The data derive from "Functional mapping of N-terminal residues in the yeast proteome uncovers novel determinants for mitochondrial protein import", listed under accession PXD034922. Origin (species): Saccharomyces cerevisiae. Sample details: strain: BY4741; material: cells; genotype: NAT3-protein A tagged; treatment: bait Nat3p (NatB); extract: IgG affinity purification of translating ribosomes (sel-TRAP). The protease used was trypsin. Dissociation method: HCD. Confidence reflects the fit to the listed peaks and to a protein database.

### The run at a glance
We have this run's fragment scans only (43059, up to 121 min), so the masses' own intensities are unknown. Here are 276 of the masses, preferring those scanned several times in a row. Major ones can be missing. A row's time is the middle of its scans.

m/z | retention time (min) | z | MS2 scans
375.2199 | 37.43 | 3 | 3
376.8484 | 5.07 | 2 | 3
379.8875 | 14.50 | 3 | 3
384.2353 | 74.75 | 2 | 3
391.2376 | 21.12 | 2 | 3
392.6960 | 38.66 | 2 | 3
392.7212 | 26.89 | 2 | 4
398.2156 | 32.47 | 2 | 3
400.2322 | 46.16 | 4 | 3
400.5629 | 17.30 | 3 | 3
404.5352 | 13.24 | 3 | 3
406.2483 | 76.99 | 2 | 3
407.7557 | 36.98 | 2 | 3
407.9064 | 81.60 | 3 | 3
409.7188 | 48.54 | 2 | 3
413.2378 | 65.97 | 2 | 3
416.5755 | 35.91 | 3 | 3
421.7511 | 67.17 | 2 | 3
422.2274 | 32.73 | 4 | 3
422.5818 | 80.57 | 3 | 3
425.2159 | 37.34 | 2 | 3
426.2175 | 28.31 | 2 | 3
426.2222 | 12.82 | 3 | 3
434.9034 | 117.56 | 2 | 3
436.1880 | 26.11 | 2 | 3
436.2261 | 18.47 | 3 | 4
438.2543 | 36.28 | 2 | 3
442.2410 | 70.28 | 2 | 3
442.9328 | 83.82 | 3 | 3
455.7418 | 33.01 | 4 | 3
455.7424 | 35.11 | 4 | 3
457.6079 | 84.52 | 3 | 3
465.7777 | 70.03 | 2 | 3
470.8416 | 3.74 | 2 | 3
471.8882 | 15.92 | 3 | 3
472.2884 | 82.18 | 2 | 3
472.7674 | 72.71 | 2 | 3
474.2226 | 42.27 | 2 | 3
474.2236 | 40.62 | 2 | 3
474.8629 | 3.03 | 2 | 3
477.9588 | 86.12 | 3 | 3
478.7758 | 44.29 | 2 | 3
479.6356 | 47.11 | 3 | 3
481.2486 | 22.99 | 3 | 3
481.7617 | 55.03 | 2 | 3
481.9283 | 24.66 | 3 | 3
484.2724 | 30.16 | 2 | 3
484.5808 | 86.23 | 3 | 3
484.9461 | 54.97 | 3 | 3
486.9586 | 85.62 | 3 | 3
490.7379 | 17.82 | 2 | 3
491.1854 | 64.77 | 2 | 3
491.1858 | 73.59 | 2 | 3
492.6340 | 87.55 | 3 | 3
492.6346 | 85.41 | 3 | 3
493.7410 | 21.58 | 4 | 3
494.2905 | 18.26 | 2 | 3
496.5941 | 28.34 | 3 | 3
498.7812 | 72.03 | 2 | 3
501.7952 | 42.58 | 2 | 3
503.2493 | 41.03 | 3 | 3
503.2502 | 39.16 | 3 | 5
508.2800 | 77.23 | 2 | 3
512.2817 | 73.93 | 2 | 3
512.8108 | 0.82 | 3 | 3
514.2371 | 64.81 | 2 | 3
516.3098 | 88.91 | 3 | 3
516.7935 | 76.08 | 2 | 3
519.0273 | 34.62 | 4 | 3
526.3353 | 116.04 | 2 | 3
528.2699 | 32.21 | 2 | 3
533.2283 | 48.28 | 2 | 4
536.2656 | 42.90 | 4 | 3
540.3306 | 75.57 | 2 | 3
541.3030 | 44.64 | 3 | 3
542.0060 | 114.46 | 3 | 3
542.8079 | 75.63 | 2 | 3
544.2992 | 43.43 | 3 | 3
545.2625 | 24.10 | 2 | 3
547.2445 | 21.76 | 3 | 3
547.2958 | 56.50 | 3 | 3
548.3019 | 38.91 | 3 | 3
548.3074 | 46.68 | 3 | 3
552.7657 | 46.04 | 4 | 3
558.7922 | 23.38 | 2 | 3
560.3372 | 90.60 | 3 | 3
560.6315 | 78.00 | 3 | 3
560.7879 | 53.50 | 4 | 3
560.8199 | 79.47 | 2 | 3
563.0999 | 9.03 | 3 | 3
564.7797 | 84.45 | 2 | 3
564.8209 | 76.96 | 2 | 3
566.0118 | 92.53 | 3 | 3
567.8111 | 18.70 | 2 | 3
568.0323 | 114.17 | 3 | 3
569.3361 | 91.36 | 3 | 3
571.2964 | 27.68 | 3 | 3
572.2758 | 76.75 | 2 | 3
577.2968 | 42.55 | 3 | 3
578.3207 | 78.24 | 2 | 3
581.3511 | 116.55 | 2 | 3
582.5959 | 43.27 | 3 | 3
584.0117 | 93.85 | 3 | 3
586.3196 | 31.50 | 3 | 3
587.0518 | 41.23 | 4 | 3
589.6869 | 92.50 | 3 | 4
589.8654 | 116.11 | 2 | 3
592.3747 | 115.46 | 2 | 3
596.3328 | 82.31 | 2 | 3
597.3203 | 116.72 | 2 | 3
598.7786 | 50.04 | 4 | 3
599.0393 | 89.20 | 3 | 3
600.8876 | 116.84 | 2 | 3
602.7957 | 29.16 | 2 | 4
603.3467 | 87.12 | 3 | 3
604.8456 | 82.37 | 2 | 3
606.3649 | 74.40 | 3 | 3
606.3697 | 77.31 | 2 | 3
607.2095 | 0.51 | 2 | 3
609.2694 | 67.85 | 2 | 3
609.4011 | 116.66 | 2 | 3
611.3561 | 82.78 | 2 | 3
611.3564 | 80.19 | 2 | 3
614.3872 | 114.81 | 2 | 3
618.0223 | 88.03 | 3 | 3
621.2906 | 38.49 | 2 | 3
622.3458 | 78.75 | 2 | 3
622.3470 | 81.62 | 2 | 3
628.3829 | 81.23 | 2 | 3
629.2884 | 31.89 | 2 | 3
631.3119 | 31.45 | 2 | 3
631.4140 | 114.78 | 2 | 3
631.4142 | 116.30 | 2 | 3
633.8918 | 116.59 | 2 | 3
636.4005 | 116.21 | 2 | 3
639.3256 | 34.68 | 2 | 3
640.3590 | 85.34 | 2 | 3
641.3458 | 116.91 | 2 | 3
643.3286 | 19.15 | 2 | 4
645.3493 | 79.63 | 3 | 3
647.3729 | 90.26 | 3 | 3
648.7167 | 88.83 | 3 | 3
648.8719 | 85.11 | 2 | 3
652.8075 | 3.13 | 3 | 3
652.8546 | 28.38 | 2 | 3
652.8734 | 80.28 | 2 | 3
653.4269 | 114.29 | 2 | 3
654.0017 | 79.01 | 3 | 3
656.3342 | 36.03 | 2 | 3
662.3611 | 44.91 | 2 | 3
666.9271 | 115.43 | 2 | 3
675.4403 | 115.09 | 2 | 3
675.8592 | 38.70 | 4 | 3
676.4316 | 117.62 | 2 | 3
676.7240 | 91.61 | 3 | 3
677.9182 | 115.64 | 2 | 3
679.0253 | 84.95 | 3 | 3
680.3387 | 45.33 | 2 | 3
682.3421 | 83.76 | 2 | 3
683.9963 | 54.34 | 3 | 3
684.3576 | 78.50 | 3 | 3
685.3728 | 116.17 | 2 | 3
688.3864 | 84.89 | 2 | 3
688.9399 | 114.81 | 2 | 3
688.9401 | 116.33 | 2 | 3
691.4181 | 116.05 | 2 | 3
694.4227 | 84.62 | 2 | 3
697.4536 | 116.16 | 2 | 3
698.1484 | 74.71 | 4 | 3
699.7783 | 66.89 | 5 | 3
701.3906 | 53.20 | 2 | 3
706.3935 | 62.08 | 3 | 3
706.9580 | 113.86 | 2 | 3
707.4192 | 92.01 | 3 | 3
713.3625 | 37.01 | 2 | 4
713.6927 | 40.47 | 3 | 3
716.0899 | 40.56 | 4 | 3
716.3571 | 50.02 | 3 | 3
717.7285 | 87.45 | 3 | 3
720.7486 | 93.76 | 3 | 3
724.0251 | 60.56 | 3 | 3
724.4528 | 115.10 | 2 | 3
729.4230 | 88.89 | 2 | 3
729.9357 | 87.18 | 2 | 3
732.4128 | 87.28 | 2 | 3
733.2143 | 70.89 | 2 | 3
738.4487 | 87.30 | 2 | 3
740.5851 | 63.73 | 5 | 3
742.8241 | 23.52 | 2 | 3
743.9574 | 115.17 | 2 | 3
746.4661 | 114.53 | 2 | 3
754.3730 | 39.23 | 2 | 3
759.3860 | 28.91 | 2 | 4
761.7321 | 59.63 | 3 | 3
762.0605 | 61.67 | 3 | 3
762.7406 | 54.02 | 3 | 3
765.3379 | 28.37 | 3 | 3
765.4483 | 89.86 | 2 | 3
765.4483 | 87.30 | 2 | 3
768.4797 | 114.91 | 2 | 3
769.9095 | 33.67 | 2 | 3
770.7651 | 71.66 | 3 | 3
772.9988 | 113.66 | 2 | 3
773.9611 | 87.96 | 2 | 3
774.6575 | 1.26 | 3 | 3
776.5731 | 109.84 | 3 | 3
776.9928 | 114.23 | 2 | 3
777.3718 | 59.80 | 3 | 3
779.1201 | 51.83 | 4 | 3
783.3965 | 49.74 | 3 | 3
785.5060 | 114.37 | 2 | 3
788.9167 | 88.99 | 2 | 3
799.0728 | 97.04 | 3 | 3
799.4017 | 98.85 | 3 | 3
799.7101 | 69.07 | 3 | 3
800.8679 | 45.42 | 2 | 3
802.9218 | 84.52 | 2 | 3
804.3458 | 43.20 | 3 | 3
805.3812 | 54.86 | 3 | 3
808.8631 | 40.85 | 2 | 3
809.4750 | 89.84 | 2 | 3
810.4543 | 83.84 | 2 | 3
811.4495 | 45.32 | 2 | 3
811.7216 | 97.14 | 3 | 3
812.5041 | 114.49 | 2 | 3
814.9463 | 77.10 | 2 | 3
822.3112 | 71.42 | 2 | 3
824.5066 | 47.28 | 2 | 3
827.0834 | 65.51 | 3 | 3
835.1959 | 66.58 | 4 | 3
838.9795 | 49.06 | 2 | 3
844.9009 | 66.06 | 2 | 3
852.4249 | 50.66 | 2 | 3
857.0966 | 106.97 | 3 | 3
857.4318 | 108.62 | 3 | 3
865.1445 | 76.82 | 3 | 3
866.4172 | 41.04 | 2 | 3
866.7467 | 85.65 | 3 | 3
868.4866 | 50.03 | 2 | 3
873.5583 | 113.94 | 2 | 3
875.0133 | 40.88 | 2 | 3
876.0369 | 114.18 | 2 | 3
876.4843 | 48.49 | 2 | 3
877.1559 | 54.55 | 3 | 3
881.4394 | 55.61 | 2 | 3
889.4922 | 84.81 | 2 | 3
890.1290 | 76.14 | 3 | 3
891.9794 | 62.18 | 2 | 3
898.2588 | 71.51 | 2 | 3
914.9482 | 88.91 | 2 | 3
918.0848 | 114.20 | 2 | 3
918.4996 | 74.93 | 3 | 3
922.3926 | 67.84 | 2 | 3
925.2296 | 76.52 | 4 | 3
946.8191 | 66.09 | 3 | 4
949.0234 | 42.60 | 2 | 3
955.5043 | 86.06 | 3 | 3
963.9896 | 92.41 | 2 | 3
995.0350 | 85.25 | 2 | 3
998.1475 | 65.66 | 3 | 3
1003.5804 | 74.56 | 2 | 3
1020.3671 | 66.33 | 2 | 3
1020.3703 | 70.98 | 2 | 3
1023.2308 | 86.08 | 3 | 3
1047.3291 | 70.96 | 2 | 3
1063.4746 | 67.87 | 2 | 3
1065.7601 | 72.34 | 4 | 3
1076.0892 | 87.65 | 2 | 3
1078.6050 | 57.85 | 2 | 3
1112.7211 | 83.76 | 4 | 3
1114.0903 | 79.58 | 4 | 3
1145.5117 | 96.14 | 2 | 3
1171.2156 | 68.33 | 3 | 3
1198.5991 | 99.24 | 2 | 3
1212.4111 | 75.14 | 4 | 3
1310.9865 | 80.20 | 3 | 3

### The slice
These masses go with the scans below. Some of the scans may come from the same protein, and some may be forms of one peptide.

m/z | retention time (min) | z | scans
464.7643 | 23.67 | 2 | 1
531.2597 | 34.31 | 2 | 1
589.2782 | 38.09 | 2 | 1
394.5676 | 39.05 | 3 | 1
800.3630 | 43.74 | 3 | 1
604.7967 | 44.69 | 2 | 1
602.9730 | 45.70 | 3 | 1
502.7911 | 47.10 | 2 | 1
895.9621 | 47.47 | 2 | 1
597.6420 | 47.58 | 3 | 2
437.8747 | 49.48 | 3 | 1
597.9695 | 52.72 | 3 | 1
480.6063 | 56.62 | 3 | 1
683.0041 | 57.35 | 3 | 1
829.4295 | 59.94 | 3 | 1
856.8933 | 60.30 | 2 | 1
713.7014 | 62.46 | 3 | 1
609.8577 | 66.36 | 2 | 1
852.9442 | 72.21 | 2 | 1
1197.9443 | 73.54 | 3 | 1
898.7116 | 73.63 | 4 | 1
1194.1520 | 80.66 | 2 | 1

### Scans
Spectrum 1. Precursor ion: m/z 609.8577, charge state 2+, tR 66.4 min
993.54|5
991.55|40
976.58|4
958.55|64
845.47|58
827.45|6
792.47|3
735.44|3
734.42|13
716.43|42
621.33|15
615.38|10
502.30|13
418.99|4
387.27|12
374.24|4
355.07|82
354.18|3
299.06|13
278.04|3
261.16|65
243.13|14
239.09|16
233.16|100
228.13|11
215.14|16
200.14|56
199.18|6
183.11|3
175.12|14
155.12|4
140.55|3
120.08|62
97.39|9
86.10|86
Call: FLIETIDIVR
P(correct): 99%
Protein: Membrane-anchored lipid-binding protein LAM1 (LAM1, P38851)
Fragment matches: 86.10: immonium L/I, 120.08: immonium F, 175.12: y1, 215.14: TI internal, 233.16: a2, 243.13: IE internal, 261.16: b2, 374.24: b3, 387.27: y3, 502.30: y4, 615.38: y5, 716.43: y6, 845.47: y7, 958.55: y8

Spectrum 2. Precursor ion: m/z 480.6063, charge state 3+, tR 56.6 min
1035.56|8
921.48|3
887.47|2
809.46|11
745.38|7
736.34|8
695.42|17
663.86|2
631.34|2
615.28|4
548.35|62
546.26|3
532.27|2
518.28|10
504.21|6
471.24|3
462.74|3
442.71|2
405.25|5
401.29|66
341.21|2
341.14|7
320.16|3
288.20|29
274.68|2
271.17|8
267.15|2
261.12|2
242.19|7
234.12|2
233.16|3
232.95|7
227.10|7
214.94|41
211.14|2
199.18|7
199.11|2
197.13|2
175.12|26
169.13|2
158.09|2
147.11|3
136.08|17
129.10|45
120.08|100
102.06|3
Call: IKYPENFFILR
P(correct): 60%
Alternative assignments: IKYPENFFLLR - 40%
These differ only by I and L, which have the same mass.
Protein: Serine/threonine-protein phosphatase PP1-2 (GLC7, P32598) (or a close relative)
Fragment matches (first sequence): 102.06: immonium E, 120.08: immonium F, 136.08: immonium Y, 158.09: y1-NH3, 175.12: y1, 199.11: PE-CO internal, 227.10: PE internal, 242.19: b2, 261.12: YP internal, 271.17: y2-NH3, 274.68: y4^2+, 288.20: y2, 341.14: PEN internal, 401.29: y3, 405.25: b3, 504.21: YPEN internal, 518.28: y8^2+, 548.35: y4, 631.34: b5, 663.86: y10^2+, 695.42: y5, 745.38: b6, 809.46: y6, 921.48: y7-NH3, 1035.56: y8

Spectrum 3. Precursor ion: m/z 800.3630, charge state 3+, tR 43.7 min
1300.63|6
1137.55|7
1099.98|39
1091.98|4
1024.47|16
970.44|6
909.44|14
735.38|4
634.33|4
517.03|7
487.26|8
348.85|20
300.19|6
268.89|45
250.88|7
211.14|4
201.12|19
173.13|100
Call: SISGDASETNHYIDSSTFGPASR
P(correct): 90%
Protein: Putative RNA-binding protein involved in heterochromatin assembly (NRP1, P32770)
Fragment matches: 173.13: a2, 201.12: b2, 487.26: y5, 634.33: y6, 735.38: y7, 909.44: y9, 970.44: y18^2+, 1024.47: y10, 1099.98: y21^2+, 1137.55: y11, 1300.63: y12

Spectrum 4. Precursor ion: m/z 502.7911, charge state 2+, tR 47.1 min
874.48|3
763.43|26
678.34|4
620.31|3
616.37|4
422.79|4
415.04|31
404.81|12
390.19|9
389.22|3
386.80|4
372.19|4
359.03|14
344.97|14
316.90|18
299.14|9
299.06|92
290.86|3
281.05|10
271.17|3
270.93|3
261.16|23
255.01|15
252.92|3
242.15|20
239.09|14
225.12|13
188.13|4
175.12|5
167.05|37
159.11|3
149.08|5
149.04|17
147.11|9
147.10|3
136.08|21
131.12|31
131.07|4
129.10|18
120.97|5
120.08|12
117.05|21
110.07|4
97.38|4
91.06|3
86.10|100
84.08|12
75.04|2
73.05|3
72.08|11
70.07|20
Call: LQFLIENK
P(correct): 99%
Protein: Membrane-anchored lipid-binding protein LAM1 (LAM1, P38851)
Fragment matches: 84.08: immonium K-NH3, 86.10: immonium L/I, 120.08: immonium F, 129.10: y1-H2O, 147.11: y1, 225.12: b2-NH3, 242.15: b2, 261.16: y2, 372.19: b3-NH3, 389.22: b3, 390.19: y3, 616.37: y5, 763.43: y6, 874.48: y7-NH3

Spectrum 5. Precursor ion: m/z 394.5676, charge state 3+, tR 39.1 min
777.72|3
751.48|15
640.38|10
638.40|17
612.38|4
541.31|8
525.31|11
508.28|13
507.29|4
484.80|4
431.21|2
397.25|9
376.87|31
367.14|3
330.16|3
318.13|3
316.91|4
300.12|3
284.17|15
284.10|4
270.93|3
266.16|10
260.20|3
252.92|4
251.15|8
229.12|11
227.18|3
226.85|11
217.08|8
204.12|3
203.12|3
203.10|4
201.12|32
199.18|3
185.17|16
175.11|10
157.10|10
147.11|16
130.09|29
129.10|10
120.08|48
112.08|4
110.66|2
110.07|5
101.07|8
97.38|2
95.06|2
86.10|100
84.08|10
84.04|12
Call: TTDILIQLHK
P(correct): 99%
Protein: Putative RNA-binding protein involved in heterochromatin assembly (NRP1, P32770)
Fragment matches: 84.04: immonium Q-NH3, 84.08: immonium K-NH3, 86.10: immonium L/I, 101.07: immonium Q, 110.07: immonium H, 129.10: y1-H2O, 130.09: y1-NH3, 147.11: y1, 175.11: a2, 199.18: IL-CO internal, 201.12: DI-CO internal, 203.10: b2, 217.08: TD internal, 227.18: IL internal, 229.12: DI internal, 251.15: LH internal, 266.16: y2-H2O, 284.17: y2, 300.12: b3-H2O, 318.13: b3, 330.16: TDI internal, 397.25: y3, 431.21: b4, 508.28: y4-NH3, 525.31: y4, 638.40: y5, 751.48: y6

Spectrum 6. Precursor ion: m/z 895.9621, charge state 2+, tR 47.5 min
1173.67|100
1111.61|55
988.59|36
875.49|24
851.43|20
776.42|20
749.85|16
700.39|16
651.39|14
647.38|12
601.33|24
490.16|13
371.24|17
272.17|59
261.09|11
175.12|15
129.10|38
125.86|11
Call: MENDKGQLVELYVPR
P(correct): 99%
Protein: Small ribosomal subunit protein eS21A (RPS21A, P0C0V8) (or a close relative)
Fragment matches: 175.12: y1, 261.09: b2, 272.17: y2, 371.24: y3, 490.16: b4, 647.38: y5, 651.39: y11^2+, 700.39: y12-NH3^2+, 776.42: y6, 875.49: y7, 988.59: y8, 1173.67: y10

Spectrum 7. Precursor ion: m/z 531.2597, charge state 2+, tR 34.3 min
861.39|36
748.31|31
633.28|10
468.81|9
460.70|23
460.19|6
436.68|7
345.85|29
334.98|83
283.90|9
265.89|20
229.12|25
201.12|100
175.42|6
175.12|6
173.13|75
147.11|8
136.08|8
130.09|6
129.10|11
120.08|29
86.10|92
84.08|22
Call: SLLDAEEER
P(correct): 99%
Protein: Transcription regulatory protein SNF2 (SNF2, P22082)
Fragment matches: 86.10: immonium L/I, 173.13: a2, 175.12: y1, 201.12: b2, 229.12: LD internal, 633.28: y5, 748.31: y6, 861.39: y7

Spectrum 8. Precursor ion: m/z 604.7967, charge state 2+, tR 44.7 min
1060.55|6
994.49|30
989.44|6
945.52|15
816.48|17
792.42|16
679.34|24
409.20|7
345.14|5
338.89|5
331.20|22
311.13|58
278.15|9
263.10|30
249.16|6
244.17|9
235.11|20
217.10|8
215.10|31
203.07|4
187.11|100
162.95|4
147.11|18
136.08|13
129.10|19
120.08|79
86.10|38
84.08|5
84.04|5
Call: DVSDLSNTVMK
P(correct): 99%
Protein: Membrane-anchored lipid-binding protein LAM1 (LAM1, P38851)
Fragment matches: 84.08: immonium K-NH3, 86.10: immonium L/I, 129.10: y1-H2O, 147.11: y1, 187.11: a2, 203.07: SD internal, 215.10: b2, 278.15: y2, 679.34: y6, 994.49: y9

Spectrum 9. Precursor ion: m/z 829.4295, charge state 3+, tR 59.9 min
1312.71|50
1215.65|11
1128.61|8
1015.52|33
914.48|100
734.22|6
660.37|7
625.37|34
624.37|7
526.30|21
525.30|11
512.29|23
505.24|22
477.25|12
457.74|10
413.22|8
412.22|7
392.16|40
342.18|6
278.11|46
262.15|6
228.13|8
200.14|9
Call: YNNIINAGLNSPSLTPSFAHLSR
P(correct): 90%
Protein: Protein ROD1 (ROD1, Q02805)
Fragment matches: 200.14: NI-CO internal, 228.13: NI internal, 262.15: y2, 278.11: b2, 342.18: NNI internal, 392.16: b3, 412.22: LNSP internal, 457.74: y8^2+, 477.25: a4, 505.24: b4, 512.29: y4, 914.48: y8, 1015.52: y9, 1128.61: y10, 1215.65: y11, 1312.71: y12

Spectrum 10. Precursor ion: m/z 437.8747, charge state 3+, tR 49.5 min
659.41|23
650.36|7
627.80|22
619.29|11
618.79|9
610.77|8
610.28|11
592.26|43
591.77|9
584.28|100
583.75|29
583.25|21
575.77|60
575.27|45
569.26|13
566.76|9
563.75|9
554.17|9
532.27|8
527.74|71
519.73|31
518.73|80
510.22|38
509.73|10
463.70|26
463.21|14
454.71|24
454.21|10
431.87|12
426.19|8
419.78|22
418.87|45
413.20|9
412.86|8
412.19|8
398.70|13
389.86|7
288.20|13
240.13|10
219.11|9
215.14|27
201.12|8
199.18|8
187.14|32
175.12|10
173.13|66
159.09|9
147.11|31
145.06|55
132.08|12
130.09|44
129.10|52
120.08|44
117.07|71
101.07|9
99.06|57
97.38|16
Call: unassigned

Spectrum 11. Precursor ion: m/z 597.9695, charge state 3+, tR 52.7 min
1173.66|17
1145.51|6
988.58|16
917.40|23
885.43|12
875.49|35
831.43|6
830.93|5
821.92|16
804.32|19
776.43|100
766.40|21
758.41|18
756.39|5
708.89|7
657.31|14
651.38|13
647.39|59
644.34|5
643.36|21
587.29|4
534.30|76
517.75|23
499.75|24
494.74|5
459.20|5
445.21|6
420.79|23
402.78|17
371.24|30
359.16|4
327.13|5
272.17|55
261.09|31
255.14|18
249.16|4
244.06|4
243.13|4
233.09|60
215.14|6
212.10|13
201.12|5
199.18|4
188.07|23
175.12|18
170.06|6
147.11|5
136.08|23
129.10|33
Against scan 6, this peptide measures about 0.98 Da heavier. Shared peaks include scan 6's y2, y3, y5, y6, y7, y8, y10 and y11^2+.
Call: MEN(deam)DKGQLVELYVPR
P(correct): 99%
Protein: Small ribosomal subunit protein eS21A (RPS21A, P0C0V8) (or a close relative)
Fragment matches: 136.08: immonium Y, 175.12: y1, 215.14: EL-CO internal, 233.09: a2, 243.13: EL internal, 255.14: y2-NH3, 261.09: b2, 272.17: y2, 359.16: N(deam)DK internal, 371.24: y3, 534.30: y4, 647.39: y5, 651.38: y11^2+, 708.89: y12^2+, 766.40: y13^2+, 776.43: y6, 804.32: b7, 821.92: y14-H2O^2+, 830.93: y14^2+, 831.43: y14^2+ isotope, 875.49: y7, 917.40: b8, 988.58: y8, 1145.51: b10, 1173.66: y10

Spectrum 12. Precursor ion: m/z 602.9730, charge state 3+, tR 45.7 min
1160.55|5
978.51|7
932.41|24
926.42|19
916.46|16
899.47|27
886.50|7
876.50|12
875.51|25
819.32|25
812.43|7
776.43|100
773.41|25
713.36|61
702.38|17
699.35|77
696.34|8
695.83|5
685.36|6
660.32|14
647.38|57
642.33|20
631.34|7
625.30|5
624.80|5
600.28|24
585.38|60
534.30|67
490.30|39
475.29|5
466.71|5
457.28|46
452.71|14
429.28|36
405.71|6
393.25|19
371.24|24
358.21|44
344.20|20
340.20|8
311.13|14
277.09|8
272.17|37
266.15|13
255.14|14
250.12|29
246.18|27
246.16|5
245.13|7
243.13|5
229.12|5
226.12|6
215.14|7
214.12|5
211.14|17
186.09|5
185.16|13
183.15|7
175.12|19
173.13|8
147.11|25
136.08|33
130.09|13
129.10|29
Against scan 6, this peptide measures about 15.99 Da heavier. Recurring here: scan 6's y1, y2, y3, y5, y6 and y7. Shifted by that mass: scan 6's b2 to 277.09.
Call: M(ox)ENDKGQLVELYVPR
P(correct): 99%
Protein: Small ribosomal subunit protein eS21A (RPS21A, P0C0V8) (or a close relative)
Fragment matches: 136.08: immonium Y, 175.12: y1, 255.14: y2-NH3, 272.17: y2, 277.09: b2, 371.24: y3, 466.71: b8^2+, 534.30: y4, 647.38: y5, 776.43: y6, 819.32: b7, 875.51: y7, 932.41: b8, 1160.55: b10

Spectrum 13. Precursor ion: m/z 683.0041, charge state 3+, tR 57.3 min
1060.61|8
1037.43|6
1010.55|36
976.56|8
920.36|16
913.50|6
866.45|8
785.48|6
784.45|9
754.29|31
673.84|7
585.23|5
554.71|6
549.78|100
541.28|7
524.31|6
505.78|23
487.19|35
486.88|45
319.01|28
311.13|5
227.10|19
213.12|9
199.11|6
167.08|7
Call: NEHGMNAPSVPEFIYLTK
P(correct): 90%
Protein: Transcription regulatory protein SNF2 (SNF2, P22082)
Fragment matches: 505.78: y8^2+, 524.31: y4, 754.29: b7, 784.45: y6, 913.50: y7, 920.36: b9-H2O, 1010.55: y8, 1037.43: b10

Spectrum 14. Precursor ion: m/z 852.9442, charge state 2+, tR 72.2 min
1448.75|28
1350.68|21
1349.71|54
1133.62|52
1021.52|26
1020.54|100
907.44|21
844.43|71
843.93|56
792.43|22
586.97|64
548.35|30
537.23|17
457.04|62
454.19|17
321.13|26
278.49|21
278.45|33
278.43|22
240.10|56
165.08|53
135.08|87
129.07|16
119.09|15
Call: QQVDTILDEDFLLR
P(correct): 99%
Protein: Anaphase-promoting complex subunit 11 (APC11, Q12157)
Fragment matches: 240.10: b2-NH3, 454.19: b4-NH3, 548.35: y4, 792.43: y6, 843.93: precursor-H2O^2+, 844.43: precursor-NH3^2+, 907.44: y7, 1020.54: y8, 1133.62: y9, 1349.71: y11, 1448.75: y12

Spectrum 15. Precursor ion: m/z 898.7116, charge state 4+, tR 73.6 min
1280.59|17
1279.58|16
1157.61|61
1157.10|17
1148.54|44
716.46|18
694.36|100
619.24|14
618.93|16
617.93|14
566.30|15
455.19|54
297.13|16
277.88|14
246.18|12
Call: (ac)-AARPQQPPMEMPDLSNAIVAQDEMGRPFIIVK
P(correct): 60%
Protein: T-complex protein 1 subunit epsilon (CCT5, P40413), if the peptide is right
Fragment matches: 246.18: y2, 455.19: PPME internal, 566.30: b5, 694.36: b6, 716.46: y6, 1148.54: b10, 1157.10: y21^2+, 1279.58: b11, 1280.59: b11 isotope

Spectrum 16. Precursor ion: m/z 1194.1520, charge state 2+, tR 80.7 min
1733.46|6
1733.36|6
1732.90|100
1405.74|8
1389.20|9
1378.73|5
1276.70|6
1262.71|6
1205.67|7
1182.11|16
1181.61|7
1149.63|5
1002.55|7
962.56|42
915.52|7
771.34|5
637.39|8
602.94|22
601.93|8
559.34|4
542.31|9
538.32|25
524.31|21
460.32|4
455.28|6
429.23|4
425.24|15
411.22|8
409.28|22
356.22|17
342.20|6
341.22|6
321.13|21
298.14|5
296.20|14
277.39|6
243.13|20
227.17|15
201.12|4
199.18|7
Call: ILEVSIPTEEAGSVPEIYSLLK
P(correct): 90%
Protein: Putative RNA-binding protein involved in heterochromatin assembly (NRP1, P32770)
Fragment matches: 199.18: a2, 201.12: SI internal, 227.17: b2, 243.13: LE internal, 342.20: LEV internal, 356.22: b3, 429.23: LEVS internal, 455.28: b4, 460.32: y4, 524.31: b5-H2O, 542.31: b5, 637.39: b6-H2O, 962.56: y8, 1205.67: y11, 1276.70: y12, 1405.74: y13, 1732.90: y16

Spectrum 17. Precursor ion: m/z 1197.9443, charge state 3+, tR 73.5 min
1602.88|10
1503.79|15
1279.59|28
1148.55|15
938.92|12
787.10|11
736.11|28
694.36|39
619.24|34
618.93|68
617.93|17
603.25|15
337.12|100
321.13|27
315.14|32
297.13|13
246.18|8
Call: (ac)-AARPQQPPMEMPDLSNAIVAQDEMGRPFIIVK
P(correct): 60%
Protein: T-complex protein 1 subunit epsilon (CCT5, P40413), if the peptide is right
Fragment matches: 246.18: y2, 694.36: b6, 938.92: b17^2+, 1148.55: b10, 1279.59: b11, 1503.79: y13, 1602.88: y14

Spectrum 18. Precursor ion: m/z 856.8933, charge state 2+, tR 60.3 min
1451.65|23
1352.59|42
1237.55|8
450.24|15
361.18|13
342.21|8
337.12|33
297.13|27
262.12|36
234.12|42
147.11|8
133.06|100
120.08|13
Call: NFVDDSEEDVIFQR
P(correct): 90%
Protein: Protein ROD1 (ROD1, Q02805)
Fragment matches: 120.08: immonium F, 234.12: a2, 262.12: b2, 361.18: b3, 450.24: y3, 1237.55: y10, 1352.59: y11, 1451.65: y12

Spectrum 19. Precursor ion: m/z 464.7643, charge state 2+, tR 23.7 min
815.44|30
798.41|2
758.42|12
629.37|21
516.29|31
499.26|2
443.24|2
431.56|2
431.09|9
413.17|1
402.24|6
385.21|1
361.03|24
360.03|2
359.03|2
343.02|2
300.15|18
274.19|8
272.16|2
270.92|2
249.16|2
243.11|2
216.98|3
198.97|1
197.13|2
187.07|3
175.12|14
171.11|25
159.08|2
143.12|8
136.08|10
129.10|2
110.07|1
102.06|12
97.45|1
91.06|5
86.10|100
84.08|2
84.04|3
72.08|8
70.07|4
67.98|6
Call: LGEINQVR
P(correct): 99%
Protein: La protein homolog (LHP1, P33399)
Fragment matches: 72.08: immonium V, 84.04: immonium E-H2O, 86.10: immonium L/I, 102.06: immonium E, 143.12: a2, 159.08: GE-CO internal, 171.11: b2, 175.12: y1, 187.07: GE internal, 243.11: NQ internal, 272.16: a3, 274.19: y2, 300.15: b3, 402.24: y3, 499.26: y4-NH3, 516.29: y4, 629.37: y5, 758.42: y6, 798.41: y7-NH3, 815.44: y7

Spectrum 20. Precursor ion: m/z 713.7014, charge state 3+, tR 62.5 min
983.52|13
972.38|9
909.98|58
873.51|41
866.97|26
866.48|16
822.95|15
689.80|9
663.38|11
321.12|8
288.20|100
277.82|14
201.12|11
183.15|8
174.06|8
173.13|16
Call: (ac)-MFSSSSRPSKEPLLFDIR
P(correct): 90%
Protein: Protein ROD1 (ROD1, Q02805)
Fragment matches: 174.06: b1, 288.20: y2, 321.12: b2, 663.38: y5, 822.95: y14^2+, 866.48: y15^2+, 866.97: y15^2+ isotope, 873.51: y7, 909.98: y16^2+, 983.52: y17^2+

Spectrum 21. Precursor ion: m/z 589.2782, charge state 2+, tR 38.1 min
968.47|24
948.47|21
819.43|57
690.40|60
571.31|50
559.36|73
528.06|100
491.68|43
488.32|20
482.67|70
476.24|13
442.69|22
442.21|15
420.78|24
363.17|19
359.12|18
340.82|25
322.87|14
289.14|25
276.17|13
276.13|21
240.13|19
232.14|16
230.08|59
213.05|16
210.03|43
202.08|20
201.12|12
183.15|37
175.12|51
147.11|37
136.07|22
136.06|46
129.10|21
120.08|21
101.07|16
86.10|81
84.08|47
Call: NDEEMAVLTR
P(correct): 99%
Protein: Transcription regulatory protein SNF2 (SNF2, P22082)
Fragment matches: 86.10: immonium L/I, 175.12: y1, 202.08: a2, 213.05: b2-NH3, 230.08: b2, 276.17: y2, 359.12: b3, 488.32: y4, 559.36: y5, 690.40: y6, 819.43: y7, 948.47: y8

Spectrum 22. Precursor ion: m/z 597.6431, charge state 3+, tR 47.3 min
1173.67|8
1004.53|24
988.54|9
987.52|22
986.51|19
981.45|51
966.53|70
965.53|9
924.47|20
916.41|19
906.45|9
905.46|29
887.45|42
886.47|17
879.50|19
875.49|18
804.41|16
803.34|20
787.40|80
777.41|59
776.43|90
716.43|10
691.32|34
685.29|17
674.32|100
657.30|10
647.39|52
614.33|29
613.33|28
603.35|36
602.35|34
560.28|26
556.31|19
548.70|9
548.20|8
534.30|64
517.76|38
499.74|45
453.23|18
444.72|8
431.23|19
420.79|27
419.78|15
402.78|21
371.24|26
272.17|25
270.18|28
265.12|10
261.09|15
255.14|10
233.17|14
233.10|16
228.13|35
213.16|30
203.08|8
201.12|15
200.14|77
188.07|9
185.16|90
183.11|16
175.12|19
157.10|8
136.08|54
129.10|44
The same neutral mass as scan 6, in a different charge state and at about the same time. Recurring here: scan 6's b2, y1, y2, y3, y5, y6, y7 and y10.
Call: MENDKGQLVELYVPR
P(correct): 99%
Protein: Small ribosomal subunit protein eS21A (RPS21A, P0C0V8) (or a close relative)
Fragment matches: 136.08: immonium Y, 175.12: y1, 233.10: a2, 255.14: y2-NH3, 261.09: b2, 272.17: y2, 371.24: y3, 534.30: y4, 647.39: y5, 776.43: y6, 803.34: b7, 875.49: y7, 916.41: b8, 1173.67: y10

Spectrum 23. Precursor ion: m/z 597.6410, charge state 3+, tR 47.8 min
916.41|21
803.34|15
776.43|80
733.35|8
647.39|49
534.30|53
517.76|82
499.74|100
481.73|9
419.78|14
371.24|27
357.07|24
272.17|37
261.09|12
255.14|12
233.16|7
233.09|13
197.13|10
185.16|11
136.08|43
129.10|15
Same precursor as scan 22. Recurring here: that scan's b2, b7, b8, y2, y3, y4, y5 and y6.
Call: MENDKGQLVELYVPR
P(correct): 99%
Protein: Small ribosomal subunit protein eS21A (RPS21A, P0C0V8) (or a close relative)
Fragment matches: 136.08: immonium Y, 197.13: VP internal, 233.09: a2, 255.14: y2-NH3, 261.09: b2, 272.17: y2, 371.24: y3, 534.30: y4, 647.39: y5, 776.43: y6, 803.34: b7, 916.41: b8

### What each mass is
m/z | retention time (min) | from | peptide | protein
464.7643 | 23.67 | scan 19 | LGEINQVR | LHP1
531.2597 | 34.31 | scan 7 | SLLDAEEER | SNF2
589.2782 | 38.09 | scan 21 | NDEEMAVLTR | SNF2
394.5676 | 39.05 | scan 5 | TTDILIQLHK | NRP1
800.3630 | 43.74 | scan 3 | SISGDASETNHYIDSSTFGPASR | NRP1
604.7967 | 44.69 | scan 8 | DVSDLSNTVMK | LAM1
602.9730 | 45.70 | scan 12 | M(ox)ENDKGQLVELYVPR | RPS21A (or a close relative)
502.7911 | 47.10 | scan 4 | LQFLIENK | LAM1
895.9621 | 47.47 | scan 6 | MENDKGQLVELYVPR | RPS21A (or a close relative)
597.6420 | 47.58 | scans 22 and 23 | MENDKGQLVELYVPR | RPS21A (or a close relative)
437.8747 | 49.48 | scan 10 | unassigned | -
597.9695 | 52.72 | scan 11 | MEN(deam)DKGQLVELYVPR | RPS21A (or a close relative)
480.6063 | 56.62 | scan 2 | IKYPENFFILR (I or L uncertain) | GLC7 (or a close relative)
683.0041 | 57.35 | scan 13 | NEHGMNAPSVPEFIYLTK | SNF2
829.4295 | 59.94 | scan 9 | YNNIINAGLNSPSLTPSFAHLSR | ROD1
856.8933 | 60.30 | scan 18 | NFVDDSEEDVIFQR | ROD1
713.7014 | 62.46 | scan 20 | (ac)-MFSSSSRPSKEPLLFDIR | ROD1
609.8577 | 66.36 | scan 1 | FLIETIDIVR | LAM1
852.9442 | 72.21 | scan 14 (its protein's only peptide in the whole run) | QQVDTILDEDFLLR | APC11 (rests on one peptide)
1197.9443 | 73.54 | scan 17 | (ac)-AARPQQPPMEMPDLSNAIVAQDEMGRPFIIVK (uncertain) | CCT5, if the peptide is right
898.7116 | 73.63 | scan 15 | (ac)-AARPQQPPMEMPDLSNAIVAQDEMGRPFIIVK (uncertain) | CCT5, if the peptide is right
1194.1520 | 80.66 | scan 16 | ILEVSIPTEEAGSVPEIYSLLK | NRP1

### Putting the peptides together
- Scans 1, 4 and 8: 3 peptides of Membrane-anchored lipid-binding protein LAM1 (LAM1, P38851). These scans cover residues 100-110, 206-215 and 691-698 of its 1228 residues.
- Scans 3, 5 and 16: 3 peptides of Putative RNA-binding protein involved in heterochromatin assembly (NRP1, P32770). These scans cover residues 163-184, 186-195 and 609-631 of its 719 residues.
- Scans 7, 13 and 21: 3 peptides of Transcription regulatory protein SNF2 (SNF2, P22082). These scans cover residues 25-42, 1256-1264 and 1290-1299 of its 1703 residues.
- Scans 9, 18 and 20: 3 peptides of Protein ROD1 (ROD1, Q02805). These scans cover residues 1-18, 431-444 and 592-614 of its 837 residues.